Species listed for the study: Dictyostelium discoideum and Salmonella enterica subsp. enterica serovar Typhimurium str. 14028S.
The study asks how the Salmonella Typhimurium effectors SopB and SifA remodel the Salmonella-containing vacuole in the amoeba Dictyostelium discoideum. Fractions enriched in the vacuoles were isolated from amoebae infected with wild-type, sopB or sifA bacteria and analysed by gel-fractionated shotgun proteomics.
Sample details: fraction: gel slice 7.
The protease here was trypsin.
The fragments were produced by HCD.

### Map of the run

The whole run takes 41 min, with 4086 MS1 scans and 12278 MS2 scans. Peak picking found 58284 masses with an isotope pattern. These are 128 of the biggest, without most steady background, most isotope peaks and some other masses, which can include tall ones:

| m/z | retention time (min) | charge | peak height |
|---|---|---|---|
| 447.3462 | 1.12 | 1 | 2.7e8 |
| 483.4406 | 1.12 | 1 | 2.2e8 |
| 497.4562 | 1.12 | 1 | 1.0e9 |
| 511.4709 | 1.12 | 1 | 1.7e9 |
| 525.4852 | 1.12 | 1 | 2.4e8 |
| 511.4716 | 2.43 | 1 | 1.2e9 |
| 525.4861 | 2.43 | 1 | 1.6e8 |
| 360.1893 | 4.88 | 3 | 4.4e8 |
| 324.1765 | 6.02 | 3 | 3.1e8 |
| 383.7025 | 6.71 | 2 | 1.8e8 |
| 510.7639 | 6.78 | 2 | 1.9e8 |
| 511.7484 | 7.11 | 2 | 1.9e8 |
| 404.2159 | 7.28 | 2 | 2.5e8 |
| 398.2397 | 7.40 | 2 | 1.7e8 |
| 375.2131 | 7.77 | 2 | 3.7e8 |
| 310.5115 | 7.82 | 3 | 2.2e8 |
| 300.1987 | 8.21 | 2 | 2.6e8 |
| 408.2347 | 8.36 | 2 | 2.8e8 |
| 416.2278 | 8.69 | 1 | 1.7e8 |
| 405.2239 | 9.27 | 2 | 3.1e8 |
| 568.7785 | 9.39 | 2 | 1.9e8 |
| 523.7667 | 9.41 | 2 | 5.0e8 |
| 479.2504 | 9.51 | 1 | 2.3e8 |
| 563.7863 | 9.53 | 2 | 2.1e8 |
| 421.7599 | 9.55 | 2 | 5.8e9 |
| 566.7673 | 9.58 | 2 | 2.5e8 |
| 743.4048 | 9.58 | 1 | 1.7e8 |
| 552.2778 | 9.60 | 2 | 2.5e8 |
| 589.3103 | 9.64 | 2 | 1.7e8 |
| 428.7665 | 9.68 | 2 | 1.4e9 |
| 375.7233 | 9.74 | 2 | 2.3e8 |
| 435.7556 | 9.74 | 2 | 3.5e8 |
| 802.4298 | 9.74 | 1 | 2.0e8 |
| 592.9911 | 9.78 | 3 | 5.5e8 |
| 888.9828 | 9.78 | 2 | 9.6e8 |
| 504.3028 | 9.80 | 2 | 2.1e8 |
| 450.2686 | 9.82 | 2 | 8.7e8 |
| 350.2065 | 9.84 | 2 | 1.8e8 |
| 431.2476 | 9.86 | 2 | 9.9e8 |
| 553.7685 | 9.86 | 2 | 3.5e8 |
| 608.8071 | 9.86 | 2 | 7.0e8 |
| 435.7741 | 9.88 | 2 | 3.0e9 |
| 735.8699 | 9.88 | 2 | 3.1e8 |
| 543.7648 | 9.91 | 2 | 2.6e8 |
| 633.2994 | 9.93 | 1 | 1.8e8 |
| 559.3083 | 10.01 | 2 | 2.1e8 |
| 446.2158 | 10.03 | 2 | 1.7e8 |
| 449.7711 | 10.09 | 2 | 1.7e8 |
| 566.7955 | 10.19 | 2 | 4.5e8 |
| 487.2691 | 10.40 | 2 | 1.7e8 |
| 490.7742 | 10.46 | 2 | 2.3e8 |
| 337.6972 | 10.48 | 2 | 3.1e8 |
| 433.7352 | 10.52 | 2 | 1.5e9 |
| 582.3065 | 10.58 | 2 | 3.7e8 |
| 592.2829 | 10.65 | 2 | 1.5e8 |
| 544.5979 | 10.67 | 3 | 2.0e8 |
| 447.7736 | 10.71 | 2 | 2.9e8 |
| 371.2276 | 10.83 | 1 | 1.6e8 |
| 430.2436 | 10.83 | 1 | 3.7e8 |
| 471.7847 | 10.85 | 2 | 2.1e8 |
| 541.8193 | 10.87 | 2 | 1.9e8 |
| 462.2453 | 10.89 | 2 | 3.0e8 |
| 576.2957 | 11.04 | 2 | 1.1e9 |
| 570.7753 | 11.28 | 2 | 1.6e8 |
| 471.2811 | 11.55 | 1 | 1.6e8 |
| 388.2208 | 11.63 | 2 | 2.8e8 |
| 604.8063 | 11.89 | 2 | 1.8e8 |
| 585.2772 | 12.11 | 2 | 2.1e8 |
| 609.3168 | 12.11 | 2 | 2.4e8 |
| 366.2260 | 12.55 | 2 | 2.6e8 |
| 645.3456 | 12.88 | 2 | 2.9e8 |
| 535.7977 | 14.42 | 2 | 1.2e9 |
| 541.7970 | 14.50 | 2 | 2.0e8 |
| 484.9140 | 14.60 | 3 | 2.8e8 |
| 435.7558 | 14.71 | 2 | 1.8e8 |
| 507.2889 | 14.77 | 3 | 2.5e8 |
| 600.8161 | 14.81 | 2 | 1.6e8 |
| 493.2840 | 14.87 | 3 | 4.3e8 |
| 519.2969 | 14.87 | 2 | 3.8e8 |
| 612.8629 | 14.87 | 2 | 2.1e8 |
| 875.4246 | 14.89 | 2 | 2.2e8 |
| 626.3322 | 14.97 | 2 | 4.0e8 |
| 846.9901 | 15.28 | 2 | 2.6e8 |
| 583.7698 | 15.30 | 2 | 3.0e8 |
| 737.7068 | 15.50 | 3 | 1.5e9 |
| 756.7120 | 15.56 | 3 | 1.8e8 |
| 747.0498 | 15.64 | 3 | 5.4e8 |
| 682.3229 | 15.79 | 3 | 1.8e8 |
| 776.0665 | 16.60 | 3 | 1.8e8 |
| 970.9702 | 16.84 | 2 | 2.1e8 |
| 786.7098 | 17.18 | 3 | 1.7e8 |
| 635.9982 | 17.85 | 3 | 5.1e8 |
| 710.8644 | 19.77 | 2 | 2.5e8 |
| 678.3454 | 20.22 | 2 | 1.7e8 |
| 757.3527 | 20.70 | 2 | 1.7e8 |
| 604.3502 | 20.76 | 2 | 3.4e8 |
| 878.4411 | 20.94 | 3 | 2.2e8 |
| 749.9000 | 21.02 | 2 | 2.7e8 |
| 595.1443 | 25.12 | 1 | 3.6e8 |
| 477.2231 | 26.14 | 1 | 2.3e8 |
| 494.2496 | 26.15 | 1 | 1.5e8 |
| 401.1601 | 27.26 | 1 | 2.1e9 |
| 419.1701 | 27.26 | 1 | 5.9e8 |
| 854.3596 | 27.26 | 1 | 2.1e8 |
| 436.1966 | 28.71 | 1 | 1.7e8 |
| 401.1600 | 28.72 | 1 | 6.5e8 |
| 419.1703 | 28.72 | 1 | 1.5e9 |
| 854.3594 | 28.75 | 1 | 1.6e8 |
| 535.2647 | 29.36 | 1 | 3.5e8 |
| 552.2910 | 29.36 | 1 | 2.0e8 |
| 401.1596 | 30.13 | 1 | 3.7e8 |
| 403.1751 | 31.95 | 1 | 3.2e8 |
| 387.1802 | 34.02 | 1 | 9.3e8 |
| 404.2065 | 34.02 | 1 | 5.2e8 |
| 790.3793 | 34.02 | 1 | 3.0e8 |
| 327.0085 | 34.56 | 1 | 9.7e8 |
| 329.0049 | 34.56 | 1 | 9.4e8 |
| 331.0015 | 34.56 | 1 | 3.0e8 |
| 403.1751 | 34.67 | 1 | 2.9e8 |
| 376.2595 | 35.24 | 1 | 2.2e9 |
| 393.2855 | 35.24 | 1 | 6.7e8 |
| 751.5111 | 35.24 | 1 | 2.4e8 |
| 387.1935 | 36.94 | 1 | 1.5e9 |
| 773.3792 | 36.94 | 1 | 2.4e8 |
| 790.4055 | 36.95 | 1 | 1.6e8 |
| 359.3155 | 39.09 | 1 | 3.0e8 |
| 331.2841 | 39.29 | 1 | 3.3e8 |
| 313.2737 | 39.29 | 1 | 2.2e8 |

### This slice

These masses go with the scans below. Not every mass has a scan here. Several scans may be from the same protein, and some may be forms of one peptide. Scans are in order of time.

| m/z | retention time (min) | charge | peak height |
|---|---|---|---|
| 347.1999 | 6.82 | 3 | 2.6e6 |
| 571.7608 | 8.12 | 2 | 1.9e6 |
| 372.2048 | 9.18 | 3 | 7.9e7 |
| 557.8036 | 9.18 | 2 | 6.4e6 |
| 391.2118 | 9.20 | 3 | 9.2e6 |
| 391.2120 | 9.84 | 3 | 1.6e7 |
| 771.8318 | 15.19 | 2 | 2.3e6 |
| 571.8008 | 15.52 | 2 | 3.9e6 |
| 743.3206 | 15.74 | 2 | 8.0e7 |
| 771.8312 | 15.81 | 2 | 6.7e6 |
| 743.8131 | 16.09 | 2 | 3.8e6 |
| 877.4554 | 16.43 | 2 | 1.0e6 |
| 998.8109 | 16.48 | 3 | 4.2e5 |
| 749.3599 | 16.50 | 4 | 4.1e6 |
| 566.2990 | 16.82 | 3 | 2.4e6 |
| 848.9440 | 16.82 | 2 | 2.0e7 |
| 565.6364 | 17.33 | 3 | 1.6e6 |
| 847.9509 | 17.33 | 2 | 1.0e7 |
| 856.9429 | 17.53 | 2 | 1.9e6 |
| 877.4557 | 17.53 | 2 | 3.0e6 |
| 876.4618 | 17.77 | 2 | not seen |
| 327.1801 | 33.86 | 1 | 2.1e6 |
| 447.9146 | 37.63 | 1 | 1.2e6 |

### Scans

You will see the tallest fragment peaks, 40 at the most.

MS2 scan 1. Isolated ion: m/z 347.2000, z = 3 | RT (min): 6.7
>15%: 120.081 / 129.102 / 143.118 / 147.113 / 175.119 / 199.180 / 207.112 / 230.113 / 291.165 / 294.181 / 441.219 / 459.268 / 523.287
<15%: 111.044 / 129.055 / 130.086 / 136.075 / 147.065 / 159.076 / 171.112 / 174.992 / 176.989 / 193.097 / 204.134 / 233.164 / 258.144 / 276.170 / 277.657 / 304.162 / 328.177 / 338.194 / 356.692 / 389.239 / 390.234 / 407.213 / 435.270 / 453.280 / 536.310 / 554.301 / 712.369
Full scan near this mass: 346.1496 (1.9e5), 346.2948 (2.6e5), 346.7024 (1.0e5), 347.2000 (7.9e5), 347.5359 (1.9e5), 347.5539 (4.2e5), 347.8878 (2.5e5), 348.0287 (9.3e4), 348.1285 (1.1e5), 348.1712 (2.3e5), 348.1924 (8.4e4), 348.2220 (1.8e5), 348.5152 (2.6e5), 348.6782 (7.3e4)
Best candidate: LITGTLHER, almost certain, 99%
Protein: V-type proton ATPase subunit d (vatD-1, P54641)
Ions assigned:
ion	m/z
y1	175.119
y2	304.162
y3	441.219
y4	554.301
y4^2	277.657
y5^2	328.177
y6	712.369
y6^2	356.692
y7^2	407.213
a2	199.180

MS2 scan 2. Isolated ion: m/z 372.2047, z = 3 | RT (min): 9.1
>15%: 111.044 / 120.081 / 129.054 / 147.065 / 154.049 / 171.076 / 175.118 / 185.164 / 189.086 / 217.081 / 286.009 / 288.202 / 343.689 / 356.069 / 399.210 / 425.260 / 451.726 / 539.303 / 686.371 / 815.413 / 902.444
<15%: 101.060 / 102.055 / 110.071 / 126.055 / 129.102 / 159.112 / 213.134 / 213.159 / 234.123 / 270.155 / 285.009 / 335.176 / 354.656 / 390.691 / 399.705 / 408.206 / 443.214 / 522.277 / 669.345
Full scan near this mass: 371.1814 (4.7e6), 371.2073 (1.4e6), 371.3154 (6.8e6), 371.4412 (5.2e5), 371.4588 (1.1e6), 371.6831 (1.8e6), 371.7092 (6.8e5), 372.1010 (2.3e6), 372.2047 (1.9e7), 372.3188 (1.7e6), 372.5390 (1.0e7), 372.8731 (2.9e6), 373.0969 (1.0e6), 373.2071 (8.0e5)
Best candidate: LVSEFNHIR, almost certain, 99%
Protein: V-type proton ATPase subunit d (vatD-1, P54641)
Ions assigned:
ion	m/z
y1	175.118
y2	288.202
y3	425.260
y3^2	213.134
y4	539.303
y4^2	270.155
y5	686.371
y5^2	343.689
y6	815.413
y6^2	408.206
y7	902.444
y7^2	451.726
b2	213.159
y4-NH3	522.277
y5-NH3	669.345
y5-NH3^2	335.176
y7-NH3^2	443.214
a2	185.164
int. SE-CO	189.086
int. SE	217.081
E immonium	102.055
H immonium	110.071
F immonium	120.081

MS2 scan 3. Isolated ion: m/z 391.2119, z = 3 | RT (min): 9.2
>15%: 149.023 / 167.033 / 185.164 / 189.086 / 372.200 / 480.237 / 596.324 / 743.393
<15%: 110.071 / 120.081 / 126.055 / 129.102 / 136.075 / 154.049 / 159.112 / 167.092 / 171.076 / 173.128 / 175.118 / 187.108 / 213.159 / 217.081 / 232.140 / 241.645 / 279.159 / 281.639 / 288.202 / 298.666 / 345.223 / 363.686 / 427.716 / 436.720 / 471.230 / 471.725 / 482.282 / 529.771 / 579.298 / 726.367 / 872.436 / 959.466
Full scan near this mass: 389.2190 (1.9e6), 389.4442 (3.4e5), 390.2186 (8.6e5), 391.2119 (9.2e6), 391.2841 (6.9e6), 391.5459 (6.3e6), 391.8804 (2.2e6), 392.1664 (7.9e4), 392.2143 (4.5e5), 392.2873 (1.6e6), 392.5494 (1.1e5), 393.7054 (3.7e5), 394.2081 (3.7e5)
Against scan 2, the neutral mass is about 57.02 Da heavier. Shared peaks include that scan's b2, y1 and y2. Moved by the same mass, divided by the ion's charge: that scan's y3 to 482.282, y3^2 to 241.645, y4 to 596.324, y4^2 to 298.666, y5 to 743.393.
Best candidate: LVSEFNH(cam)IR, more likely than not, 70%
Protein: V-type proton ATPase subunit d (vatD-1, P54641), if the peptide is right
Ions assigned:
ion	m/z
y1	175.118
y2	288.202
y3	482.282
y3^2	241.645
y4	596.324
y4^2	298.666
y5	743.393
y5^2	372.200
y6	872.436
y6^2	436.720
y7	959.466
y7^2	480.237
y8^2	529.771
b2	213.159
y4-NH3	579.298
y5-NH3	726.367
y5-NH3^2	363.686
y6-H2O^2	427.716
y7-H2O^2	471.230
y7-NH3^2	471.725
a2	185.164
int. VS-CO	159.112
int. VS	187.108
int. SE-CO	189.086
int. SE	217.081
H immonium	110.071
F immonium	120.081

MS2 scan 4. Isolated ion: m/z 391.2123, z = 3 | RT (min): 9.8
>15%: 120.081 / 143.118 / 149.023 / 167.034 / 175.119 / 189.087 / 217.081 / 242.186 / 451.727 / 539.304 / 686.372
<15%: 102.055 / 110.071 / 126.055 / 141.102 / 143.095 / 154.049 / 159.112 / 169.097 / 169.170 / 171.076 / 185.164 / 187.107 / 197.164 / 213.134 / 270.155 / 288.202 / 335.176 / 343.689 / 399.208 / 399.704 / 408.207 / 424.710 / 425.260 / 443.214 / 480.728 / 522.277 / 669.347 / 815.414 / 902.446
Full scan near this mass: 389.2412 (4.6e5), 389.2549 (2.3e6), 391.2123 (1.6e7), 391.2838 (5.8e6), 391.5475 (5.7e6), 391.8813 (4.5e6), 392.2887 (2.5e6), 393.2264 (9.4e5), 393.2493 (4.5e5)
Compared with scan 2, this peptide measures about 57.02 Da heavier. Recurring here: scan 2's y4, y4^2, y5, y5^2, y6, y6^2, y7 and y7^2.
Best candidate: (cam)-LVSEFNHIR, more likely than not, 75%
Protein: V-type proton ATPase subunit d (vatD-1, P54641), if the peptide is right
Ions assigned:
ion	m/z
y1	175.119
y2	288.202
y3	425.260
y3^2	213.134
y4	539.304
y4^2	270.155
y5	686.372
y5^2	343.689
y6	815.414
y6^2	408.207
y7	902.446
y7^2	451.727
y4-NH3	522.277
y5-NH3	669.347
y5-NH3^2	335.176
y6-H2O^2	399.208
y7-NH3^2	443.214
a1	143.118
a2	242.186
int. VS-CO	159.112
int. VS-H2O	169.097
int. VS	187.107
int. SE-CO	189.087
int. SE	217.081
E immonium	102.055
H immonium	110.071
F immonium	120.081

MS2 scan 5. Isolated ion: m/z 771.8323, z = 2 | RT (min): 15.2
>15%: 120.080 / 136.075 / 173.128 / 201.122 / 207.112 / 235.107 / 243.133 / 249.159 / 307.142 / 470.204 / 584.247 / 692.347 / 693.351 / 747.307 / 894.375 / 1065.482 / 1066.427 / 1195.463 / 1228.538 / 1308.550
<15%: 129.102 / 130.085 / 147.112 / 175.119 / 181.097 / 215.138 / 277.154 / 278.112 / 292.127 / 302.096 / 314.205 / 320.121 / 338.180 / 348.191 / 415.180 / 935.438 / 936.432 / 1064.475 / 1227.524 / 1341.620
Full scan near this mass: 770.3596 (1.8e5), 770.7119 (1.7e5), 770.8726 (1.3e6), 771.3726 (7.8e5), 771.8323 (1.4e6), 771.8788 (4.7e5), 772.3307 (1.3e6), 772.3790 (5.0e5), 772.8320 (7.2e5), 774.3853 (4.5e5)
Best candidate: AYLED(cam)FYNYC(cam)K, more likely than not, 75%
Protein: V-type proton ATPase subunit d (vatD-1, P54641), if the peptide is right
Ions assigned:
ion	m/z
y1	147.112
y2	307.142
y3	470.204
y4	584.247
y5	747.307
y6	894.375
y7	1066.427
y8	1195.463
y9	1308.550
b2	235.107
b3	348.191
y1-H2O	129.102
y1-NH3	130.085
a2	207.112
int. LE-CO	215.138
int. LE	243.133
int. YL-CO	249.159
int. YL	277.154
int. YN	278.112
int. D(cam)F-CO	292.127
int. ED(cam)	302.096
int. D(cam)F	320.121
int. LED(cam)	415.180
F immonium	120.080
Y immonium	136.075

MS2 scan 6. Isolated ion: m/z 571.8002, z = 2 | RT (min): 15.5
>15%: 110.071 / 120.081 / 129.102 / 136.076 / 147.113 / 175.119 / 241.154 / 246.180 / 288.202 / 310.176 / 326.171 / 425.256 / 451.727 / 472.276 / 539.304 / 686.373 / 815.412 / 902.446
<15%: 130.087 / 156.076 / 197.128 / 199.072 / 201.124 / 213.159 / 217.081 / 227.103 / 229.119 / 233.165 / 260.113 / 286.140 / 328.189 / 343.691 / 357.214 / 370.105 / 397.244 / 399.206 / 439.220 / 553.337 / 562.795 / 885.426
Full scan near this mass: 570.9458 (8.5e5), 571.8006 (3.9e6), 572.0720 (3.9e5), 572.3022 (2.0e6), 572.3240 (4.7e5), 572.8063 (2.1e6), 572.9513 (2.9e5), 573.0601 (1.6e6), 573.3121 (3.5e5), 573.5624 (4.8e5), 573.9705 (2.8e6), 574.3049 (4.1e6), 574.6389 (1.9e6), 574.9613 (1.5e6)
Against scan 2, the neutral mass is about 27.99 Da heavier. Recurring here: that scan's y1, y2, y4, y5, y5^2, y6, y7 and y7^2. Shifted by that mass: that scan's b2 to 241.154.
Best candidate: (fo)-LVSEFNHIR, highly likely, 85%
Protein: V-type proton ATPase subunit d (vatD-1, P54641)
Ions assigned:
ion	m/z
y1	175.119
y2	288.202
y4	539.304
y5	686.373
y5^2	343.691
y6	815.412
y7	902.446
y7^2	451.727
b2	241.154
b3	328.189
y6-H2O^2	399.206
y7-NH3	885.426
b3-H2O	310.176
b4-H2O	439.220
a2	213.159
precursor-H2O^2	562.795
int. SE-H2O	199.072
int. SE	217.081
H immonium	110.071
F immonium	120.081

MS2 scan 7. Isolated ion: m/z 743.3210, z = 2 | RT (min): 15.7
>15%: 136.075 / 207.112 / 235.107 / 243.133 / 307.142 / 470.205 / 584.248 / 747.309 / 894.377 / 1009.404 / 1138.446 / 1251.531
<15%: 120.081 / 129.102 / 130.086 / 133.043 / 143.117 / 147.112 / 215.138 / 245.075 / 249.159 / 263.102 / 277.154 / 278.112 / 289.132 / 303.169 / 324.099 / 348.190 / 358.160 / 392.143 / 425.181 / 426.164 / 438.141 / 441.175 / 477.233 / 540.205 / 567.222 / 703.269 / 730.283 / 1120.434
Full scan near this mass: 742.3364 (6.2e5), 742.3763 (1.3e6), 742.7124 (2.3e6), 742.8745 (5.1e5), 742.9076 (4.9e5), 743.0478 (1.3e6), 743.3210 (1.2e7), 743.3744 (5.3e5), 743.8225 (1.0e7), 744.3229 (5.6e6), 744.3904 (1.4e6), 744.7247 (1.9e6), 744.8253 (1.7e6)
Best candidate: AYLEDFYNYC(cam)K, almost certain, 99%
Protein: V-type proton ATPase subunit d (vatD-1, P54641)
Ions assigned:
ion	m/z
y1	147.112
y2	307.142
y3	470.205
y4	584.248
y5	747.309
y6	894.377
y7	1009.404
y8	1138.446
y9	1251.531
b2	235.107
b3	348.190
b4	477.233
y1-H2O	129.102
y1-NH3	130.086
y2-H2O	289.132
y4-NH3	567.222
y5-NH3	730.283
y8-H2O	1120.434
a2	207.112
int. LE-CO	215.138
int. LE	243.133
int. ED	245.075
int. YL-CO	249.159
int. DF	263.102
int. YL	277.154
int. YN	278.112
int. YC(cam)	324.099
int. LED	358.160
int. EDF	392.143
int. FYN	425.181
int. DFY	426.164
int. NYC(cam)	438.141
int. YNY	441.175
int. DFYN	540.205
F immonium	120.081
C(cam) immonium	133.043
Y immonium	136.075

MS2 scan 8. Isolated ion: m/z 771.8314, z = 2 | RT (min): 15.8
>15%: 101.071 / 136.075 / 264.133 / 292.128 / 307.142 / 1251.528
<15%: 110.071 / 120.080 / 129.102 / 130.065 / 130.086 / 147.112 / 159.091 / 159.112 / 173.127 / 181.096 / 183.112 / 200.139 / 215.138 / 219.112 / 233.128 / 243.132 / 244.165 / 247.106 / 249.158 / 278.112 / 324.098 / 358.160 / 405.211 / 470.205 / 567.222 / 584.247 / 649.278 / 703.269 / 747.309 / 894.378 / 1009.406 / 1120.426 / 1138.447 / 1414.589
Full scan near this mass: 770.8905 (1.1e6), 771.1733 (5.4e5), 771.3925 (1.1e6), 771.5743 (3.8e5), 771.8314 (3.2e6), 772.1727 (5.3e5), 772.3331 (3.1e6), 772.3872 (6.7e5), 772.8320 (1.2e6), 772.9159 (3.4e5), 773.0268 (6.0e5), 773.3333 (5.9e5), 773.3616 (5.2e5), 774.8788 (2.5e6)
Against scan 7, the neutral mass is about 57.02 Da heavier. Shared peaks include that scan's y2, y3, y4, y5, y6, y7, y8 and y9. Moved by the same mass: that scan's b2 to 292.128, b3 to 405.211.
Best candidate: (cam)-AYLEDFYNYC(cam)K, highly likely, 85%
Protein: V-type proton ATPase subunit d (vatD-1, P54641)
Ions assigned:
ion	m/z
y1	147.112
y2	307.142
y3	470.205
y4	584.247
y5	747.309
y6	894.378
y7	1009.406
y8	1138.447
y9	1251.528
y10	1414.589
b2	292.128
b3	405.211
b5	649.278
y1-H2O	129.102
y1-NH3	130.086
y4-NH3	567.222
y8-H2O	1120.426
a1	101.071
a2	264.133
int. LE-CO	215.138
int. LE	243.132
int. YN	278.112
int. YC(cam)	324.098
int. LED	358.160
F immonium	120.080
Y immonium	136.075

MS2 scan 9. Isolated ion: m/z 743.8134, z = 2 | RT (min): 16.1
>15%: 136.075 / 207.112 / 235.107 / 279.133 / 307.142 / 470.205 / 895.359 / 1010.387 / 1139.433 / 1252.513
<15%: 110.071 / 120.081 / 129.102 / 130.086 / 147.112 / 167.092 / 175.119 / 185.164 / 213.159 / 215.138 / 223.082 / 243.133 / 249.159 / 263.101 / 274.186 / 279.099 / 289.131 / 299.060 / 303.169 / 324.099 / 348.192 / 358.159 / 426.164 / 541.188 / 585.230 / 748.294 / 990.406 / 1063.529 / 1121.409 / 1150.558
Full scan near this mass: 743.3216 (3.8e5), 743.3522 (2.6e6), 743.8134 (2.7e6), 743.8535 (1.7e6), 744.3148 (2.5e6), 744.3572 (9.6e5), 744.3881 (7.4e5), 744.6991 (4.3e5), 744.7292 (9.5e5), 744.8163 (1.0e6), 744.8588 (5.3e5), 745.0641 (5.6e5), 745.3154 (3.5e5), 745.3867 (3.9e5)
Compared with scan 7, the neutral mass is about 0.98 Da heavier. Recurring here: that scan's b2, b3, y1, y2 and y3. Shifted by that mass: that scan's y4 to 585.230, y5 to 748.294, y6 to 895.359, y7 to 1010.387, y8 to 1139.433.
Best candidate: AYLEDFYN(deam)YC(cam)K, almost certain, 99%
Protein: V-type proton ATPase subunit d (vatD-1, P54641)
Ions assigned:
ion	m/z
y1	147.112
y2	307.142
y3	470.205
y4	585.230
y5	748.294
y6	895.359
y7	1010.387
y8	1139.433
y9	1252.513
b2	235.107
b3	348.192
y1-H2O	129.102
y1-NH3	130.086
y2-H2O	289.131
y8-H2O	1121.409
a2	207.112
int. LE-CO	215.138
int. LE	243.133
int. DF	263.101
int. YC(cam)	324.099
int. LED	358.159
int. DFY	426.164
int. DFYN(deam)	541.188
F immonium	120.081
Y immonium	136.075

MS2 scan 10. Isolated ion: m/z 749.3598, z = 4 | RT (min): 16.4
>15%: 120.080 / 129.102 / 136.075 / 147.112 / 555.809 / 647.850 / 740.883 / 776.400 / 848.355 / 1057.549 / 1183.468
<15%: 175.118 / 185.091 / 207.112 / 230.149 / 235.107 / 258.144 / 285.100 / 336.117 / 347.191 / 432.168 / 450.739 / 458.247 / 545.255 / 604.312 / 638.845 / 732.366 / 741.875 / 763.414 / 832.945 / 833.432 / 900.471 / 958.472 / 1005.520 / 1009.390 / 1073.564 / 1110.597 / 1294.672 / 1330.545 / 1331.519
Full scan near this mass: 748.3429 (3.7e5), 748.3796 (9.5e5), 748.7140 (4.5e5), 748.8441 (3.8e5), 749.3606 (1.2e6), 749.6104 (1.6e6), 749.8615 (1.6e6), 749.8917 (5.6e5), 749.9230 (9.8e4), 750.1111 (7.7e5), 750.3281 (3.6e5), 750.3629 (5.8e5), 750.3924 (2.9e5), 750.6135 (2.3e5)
Best candidate: M(ox)HFISTDYGDFLAGEPSPIHTTTIAEK, almost certain, 99%
Protein: V-type proton ATPase subunit d (vatD-1, P54641)
Ions assigned:
ion	m/z
y1	147.112
y3	347.191
y7	763.414
y8	900.471
y8^2	450.739
y10^2	555.809
y12^2	647.850
y14^2	740.883
y15^2	776.400
y16^2	832.945
b2	285.100
b3	432.168
b4	545.255
b7	848.355
b10	1183.468
b11	1330.545
y1-H2O	129.102
y2-H2O	258.144
y12-H2O^2	638.845
y14-NH3^2	732.366
int. PS	185.091
int. DYG	336.117
F immonium	120.080
Y immonium	136.075

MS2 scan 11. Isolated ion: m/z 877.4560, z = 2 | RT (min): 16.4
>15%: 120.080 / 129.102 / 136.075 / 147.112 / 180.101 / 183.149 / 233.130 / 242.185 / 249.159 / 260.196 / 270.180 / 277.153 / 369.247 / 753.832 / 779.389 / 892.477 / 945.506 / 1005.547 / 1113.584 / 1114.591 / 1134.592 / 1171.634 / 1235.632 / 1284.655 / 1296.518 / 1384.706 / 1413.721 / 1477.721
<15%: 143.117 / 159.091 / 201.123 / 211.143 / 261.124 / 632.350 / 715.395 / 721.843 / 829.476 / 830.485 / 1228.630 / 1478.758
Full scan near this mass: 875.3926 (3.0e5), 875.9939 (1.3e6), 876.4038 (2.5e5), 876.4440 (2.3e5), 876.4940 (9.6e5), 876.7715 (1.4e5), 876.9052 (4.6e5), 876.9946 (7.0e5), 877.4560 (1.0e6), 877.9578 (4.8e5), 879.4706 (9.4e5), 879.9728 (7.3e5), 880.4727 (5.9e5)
Best candidate: YLGGQTELIM(ox)SD(cam)ILK, more likely than not, 70%
Protein: V-type proton ATPase subunit d (vatD-1, P54641), if the peptide is right
Ions assigned:
ion	m/z
y1	147.112
y2	260.196
y5	632.350
y6	779.389
y7	892.477
y8	1005.547
y9	1134.592
y10	1235.632
y13	1477.721
b2	277.153
y1-H2O	129.102
y2-H2O	242.185
y6-CH4SO	715.395
a2	249.159
Y immonium	136.075

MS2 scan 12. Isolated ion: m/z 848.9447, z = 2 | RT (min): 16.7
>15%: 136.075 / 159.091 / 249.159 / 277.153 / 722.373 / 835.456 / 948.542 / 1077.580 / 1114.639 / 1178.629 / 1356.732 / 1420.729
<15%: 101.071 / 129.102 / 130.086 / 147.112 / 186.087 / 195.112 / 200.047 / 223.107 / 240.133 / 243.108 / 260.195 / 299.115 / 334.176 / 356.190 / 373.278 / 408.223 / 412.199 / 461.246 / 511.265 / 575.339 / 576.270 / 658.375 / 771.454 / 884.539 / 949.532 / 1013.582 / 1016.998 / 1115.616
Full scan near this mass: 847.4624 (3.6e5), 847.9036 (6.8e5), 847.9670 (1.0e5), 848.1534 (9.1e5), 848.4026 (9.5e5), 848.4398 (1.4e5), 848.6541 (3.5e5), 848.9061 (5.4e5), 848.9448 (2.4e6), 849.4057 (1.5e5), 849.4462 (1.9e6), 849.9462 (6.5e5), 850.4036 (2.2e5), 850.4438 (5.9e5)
Best candidate: YLGGQTELIM(ox)SDILK, almost certain, 99%
Protein: V-type proton ATPase subunit d (vatD-1, P54641)
Ions assigned:
ion	m/z
y1	147.112
y2	260.195
y3	373.278
y5	575.339
y6	722.373
y7	835.456
y8	948.542
y9	1077.580
y10	1178.629
y13	1420.729
b2	277.153
b3	334.176
y1-H2O	129.102
y1-NH3	130.086
y6-CH4SO	658.375
y7-CH4SO	771.454
y8-CH4SO	884.539
y9-CH4SO	1013.582
y13-CH4SO	1356.732
a2	249.159
int. GQ	186.087
int. GGQ	243.108
int. LGGQ	356.190
Q immonium	101.071
Y immonium	136.075

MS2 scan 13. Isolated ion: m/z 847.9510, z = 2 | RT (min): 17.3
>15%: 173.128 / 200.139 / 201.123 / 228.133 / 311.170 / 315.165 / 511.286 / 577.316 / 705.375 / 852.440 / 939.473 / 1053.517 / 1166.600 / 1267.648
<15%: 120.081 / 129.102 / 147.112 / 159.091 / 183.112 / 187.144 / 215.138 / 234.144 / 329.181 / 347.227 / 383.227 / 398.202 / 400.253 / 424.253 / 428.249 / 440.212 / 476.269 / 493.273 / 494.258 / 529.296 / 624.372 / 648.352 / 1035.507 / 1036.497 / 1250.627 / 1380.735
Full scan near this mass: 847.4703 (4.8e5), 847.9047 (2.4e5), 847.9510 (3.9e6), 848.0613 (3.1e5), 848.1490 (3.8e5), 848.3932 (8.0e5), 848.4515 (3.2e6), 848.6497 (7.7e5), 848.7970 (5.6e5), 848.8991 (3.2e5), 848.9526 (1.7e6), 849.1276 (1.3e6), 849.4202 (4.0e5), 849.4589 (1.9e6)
Best candidate: SINITINSFGATELSK, almost certain, 99%
Protein: V-type proton ATPase subunit d (vatD-1, P54641)
Ions assigned:
ion	m/z
y1	147.112
y2	234.144
y3	347.227
y4	476.269
y5	577.316
y6	648.352
y7	705.375
y8	852.440
y9	939.473
y10	1053.517
y11	1166.600
y12	1267.648
y13	1380.735
b2	201.123
b3	315.165
b4	428.249
b5	529.296
y1-H2O	129.102
y10-H2O	1035.507
y10-NH3	1036.497
y12-NH3	1250.627
b2-H2O	183.112
b5-H2O	511.286
b6-H2O	624.372
a2	173.128
a4	400.253
int. IT-CO	187.144
int. IN-CO	200.139
int. IT	215.138
int. IN	228.133
int. NIT-H2O	311.170
int. NIT	329.181
F immonium	120.081

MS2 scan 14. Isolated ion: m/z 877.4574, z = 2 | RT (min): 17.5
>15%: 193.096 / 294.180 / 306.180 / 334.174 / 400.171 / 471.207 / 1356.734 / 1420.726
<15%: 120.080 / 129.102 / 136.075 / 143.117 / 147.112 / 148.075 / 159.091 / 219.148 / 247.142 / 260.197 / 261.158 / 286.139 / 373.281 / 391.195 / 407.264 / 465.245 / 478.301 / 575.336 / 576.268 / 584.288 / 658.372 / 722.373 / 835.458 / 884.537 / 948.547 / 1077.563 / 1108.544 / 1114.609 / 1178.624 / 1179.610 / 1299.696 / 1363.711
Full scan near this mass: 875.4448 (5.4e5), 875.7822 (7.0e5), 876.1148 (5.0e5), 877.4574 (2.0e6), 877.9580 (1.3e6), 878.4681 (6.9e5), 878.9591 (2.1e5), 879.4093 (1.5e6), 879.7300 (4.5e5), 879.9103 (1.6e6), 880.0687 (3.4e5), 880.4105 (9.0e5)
Relative to scan 12, the neutral mass is about 57.03 Da heavier. Shared peaks include that scan's y2, y3, y5, y6, y7, y8, y10 and y13. Shifted by that mass: scan 12's b2 to 334.174, b3 to 391.195.
Best candidate: (cam)-YLGGQTELIM(ox)SDILK, more likely than not, 70%
Protein: V-type proton ATPase subunit d (vatD-1, P54641), if the peptide is right
Ions assigned:
ion	m/z
y1	147.112
y2	260.197
y3	373.281
y5	575.336
y6	722.373
y7	835.458
y8	948.547
y10	1178.624
y12	1363.711
y13	1420.726
b2	334.174
b3	391.195
b5	576.268
y1-H2O	129.102
y6-CH4SO	658.372
y8-CH4SO	884.537
y13-CH4SO	1356.734
a1	193.096
a2	306.180
Y immonium	136.075

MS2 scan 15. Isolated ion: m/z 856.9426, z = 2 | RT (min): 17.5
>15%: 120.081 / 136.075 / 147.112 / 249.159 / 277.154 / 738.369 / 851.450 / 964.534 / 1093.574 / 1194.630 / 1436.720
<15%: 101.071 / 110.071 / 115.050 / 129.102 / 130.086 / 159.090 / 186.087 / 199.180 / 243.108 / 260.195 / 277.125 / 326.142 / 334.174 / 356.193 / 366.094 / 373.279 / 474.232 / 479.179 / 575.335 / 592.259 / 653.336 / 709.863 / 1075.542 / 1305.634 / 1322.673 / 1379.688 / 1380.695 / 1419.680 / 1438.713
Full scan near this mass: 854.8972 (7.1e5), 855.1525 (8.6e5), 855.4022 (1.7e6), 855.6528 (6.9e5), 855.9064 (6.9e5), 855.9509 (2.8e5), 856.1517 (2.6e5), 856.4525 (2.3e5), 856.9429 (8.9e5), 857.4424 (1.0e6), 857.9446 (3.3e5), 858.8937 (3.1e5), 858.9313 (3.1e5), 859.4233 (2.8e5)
Compared with scan 12, the neutral mass is about 16.00 Da heavier. The peaks in common include scan 12's b2, b3, y1, y2, y3 and y5. Moved by the same mass: that scan's y6 to 738.369, y7 to 851.450, y8 to 964.534, y9 to 1093.574, y10 to 1194.630.
Best candidate: YLGGQTELIM(diox)SDILK, highly likely, 90%
Protein: V-type proton ATPase subunit d (vatD-1, P54641)
Ions assigned:
ion	m/z
y1	147.112
y2	260.195
y3	373.279
y5	575.335
y6	738.369
y7	851.450
y8	964.534
y9	1093.574
y10	1194.630
y11	1322.673
y12	1379.688
y13	1436.720
b2	277.154
b3	334.174
y1-H2O	129.102
y1-NH3	130.086
y11-NH3^2	653.336
y13-H2O^2	709.863
a2	249.159
int. GG	115.050
int. GQ	186.087
int. GGQ	243.108
int. LGGQ	356.193
int. M(diox)SD	366.094
int. IM(diox)SD	479.179
Q immonium	101.071
Y immonium	136.075
y12 iso1	1380.695

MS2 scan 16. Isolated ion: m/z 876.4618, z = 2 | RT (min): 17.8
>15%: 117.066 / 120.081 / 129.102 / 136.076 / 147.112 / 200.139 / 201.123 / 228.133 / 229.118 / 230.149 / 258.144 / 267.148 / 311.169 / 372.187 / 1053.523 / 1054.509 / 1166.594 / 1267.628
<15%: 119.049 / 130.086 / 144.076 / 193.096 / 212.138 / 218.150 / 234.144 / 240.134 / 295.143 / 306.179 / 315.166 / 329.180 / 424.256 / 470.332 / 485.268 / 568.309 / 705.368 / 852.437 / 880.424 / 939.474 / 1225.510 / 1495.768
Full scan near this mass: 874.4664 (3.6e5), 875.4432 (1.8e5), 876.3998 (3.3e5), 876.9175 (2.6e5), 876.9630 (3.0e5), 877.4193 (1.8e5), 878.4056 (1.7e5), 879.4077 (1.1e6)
Compared with scan 13, this peptide measures about 57.02 Da heavier. Shared peaks include scan 13's y1, y2, y7, y8, y9, y10, y11 and y12. Moved by the same mass: scan 13's b2 to 258.144, b3 to 372.187, b4 to 485.268.
Best candidate: (cam)-SINITINSFGATELSK, more likely than not, 70%
Protein: V-type proton ATPase subunit d (vatD-1, P54641), if the peptide is right
Ions assigned:
ion	m/z
y1	147.112
y2	234.144
y7	705.368
y8	852.437
y9	939.474
y10	1053.523
y11	1166.594
y12	1267.628
b2	258.144
b3	372.187
b4	485.268
y1-H2O	129.102
y1-NH3	130.086
b2-H2O	240.134
b5-H2O	568.309
a1	117.066
a2	230.149
int. IN-CO	200.139
int. LS	201.123
int. IN	228.133
int. NIT-H2O	311.169
int. INS	315.166
int. NIT	329.180
F immonium	120.081

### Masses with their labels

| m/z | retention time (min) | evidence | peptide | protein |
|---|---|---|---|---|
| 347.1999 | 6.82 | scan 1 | LITGTLHER | vatD-1 |
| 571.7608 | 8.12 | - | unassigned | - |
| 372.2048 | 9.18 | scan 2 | LVSEFNHIR | vatD-1 |
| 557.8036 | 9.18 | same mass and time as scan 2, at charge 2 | LVSEFNHIR | vatD-1 |
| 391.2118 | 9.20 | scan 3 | LVSEFNH(cam)IR (uncertain) | vatD-1, if the peptide is right |
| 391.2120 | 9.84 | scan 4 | (cam)-LVSEFNHIR (uncertain) | vatD-1, if the peptide is right |
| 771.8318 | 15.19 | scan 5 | AYLED(cam)FYNYC(cam)K (uncertain) | vatD-1, if the peptide is right |
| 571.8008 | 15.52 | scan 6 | (fo)-LVSEFNHIR | vatD-1 |
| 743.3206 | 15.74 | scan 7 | AYLEDFYNYC(cam)K | vatD-1 |
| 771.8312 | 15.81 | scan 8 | (cam)-AYLEDFYNYC(cam)K | vatD-1 |
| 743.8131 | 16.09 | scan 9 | AYLEDFYN(deam)YC(cam)K | vatD-1 |
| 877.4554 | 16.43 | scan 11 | YLGGQTELIM(ox)SD(cam)ILK (uncertain) | vatD-1, if the peptide is right |
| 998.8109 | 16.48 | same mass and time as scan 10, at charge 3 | M(ox)HFISTDYGDFLAGEPSPIHTTTIAEK | vatD-1 |
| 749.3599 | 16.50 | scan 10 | M(ox)HFISTDYGDFLAGEPSPIHTTTIAEK | vatD-1 |
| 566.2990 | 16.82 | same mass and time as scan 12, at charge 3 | YLGGQTELIM(ox)SDILK | vatD-1 |
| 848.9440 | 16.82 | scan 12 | YLGGQTELIM(ox)SDILK | vatD-1 |
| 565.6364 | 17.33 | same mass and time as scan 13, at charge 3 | SINITINSFGATELSK | vatD-1 |
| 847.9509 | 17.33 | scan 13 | SINITINSFGATELSK | vatD-1 |
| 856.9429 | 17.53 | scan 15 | YLGGQTELIM(diox)SDILK | vatD-1 |
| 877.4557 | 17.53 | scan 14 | (cam)-YLGGQTELIM(ox)SDILK (uncertain) | vatD-1, if the peptide is right |
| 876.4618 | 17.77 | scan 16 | (cam)-SINITINSFGATELSK (uncertain) | vatD-1, if the peptide is right |
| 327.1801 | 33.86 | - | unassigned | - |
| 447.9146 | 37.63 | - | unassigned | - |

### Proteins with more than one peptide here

- Scans 1, 2, 6, 7, 8, 9, 10, 12, 13 and 15: 6 peptides of V-type proton ATPase subunit d (vatD-1, P54641). These scans cover residues 53-79, 84-92, 118-126, 194-219 and 226-241 of its 356 residues. Scans 3, 4, 5, 11, 14 and 16 may belong here too.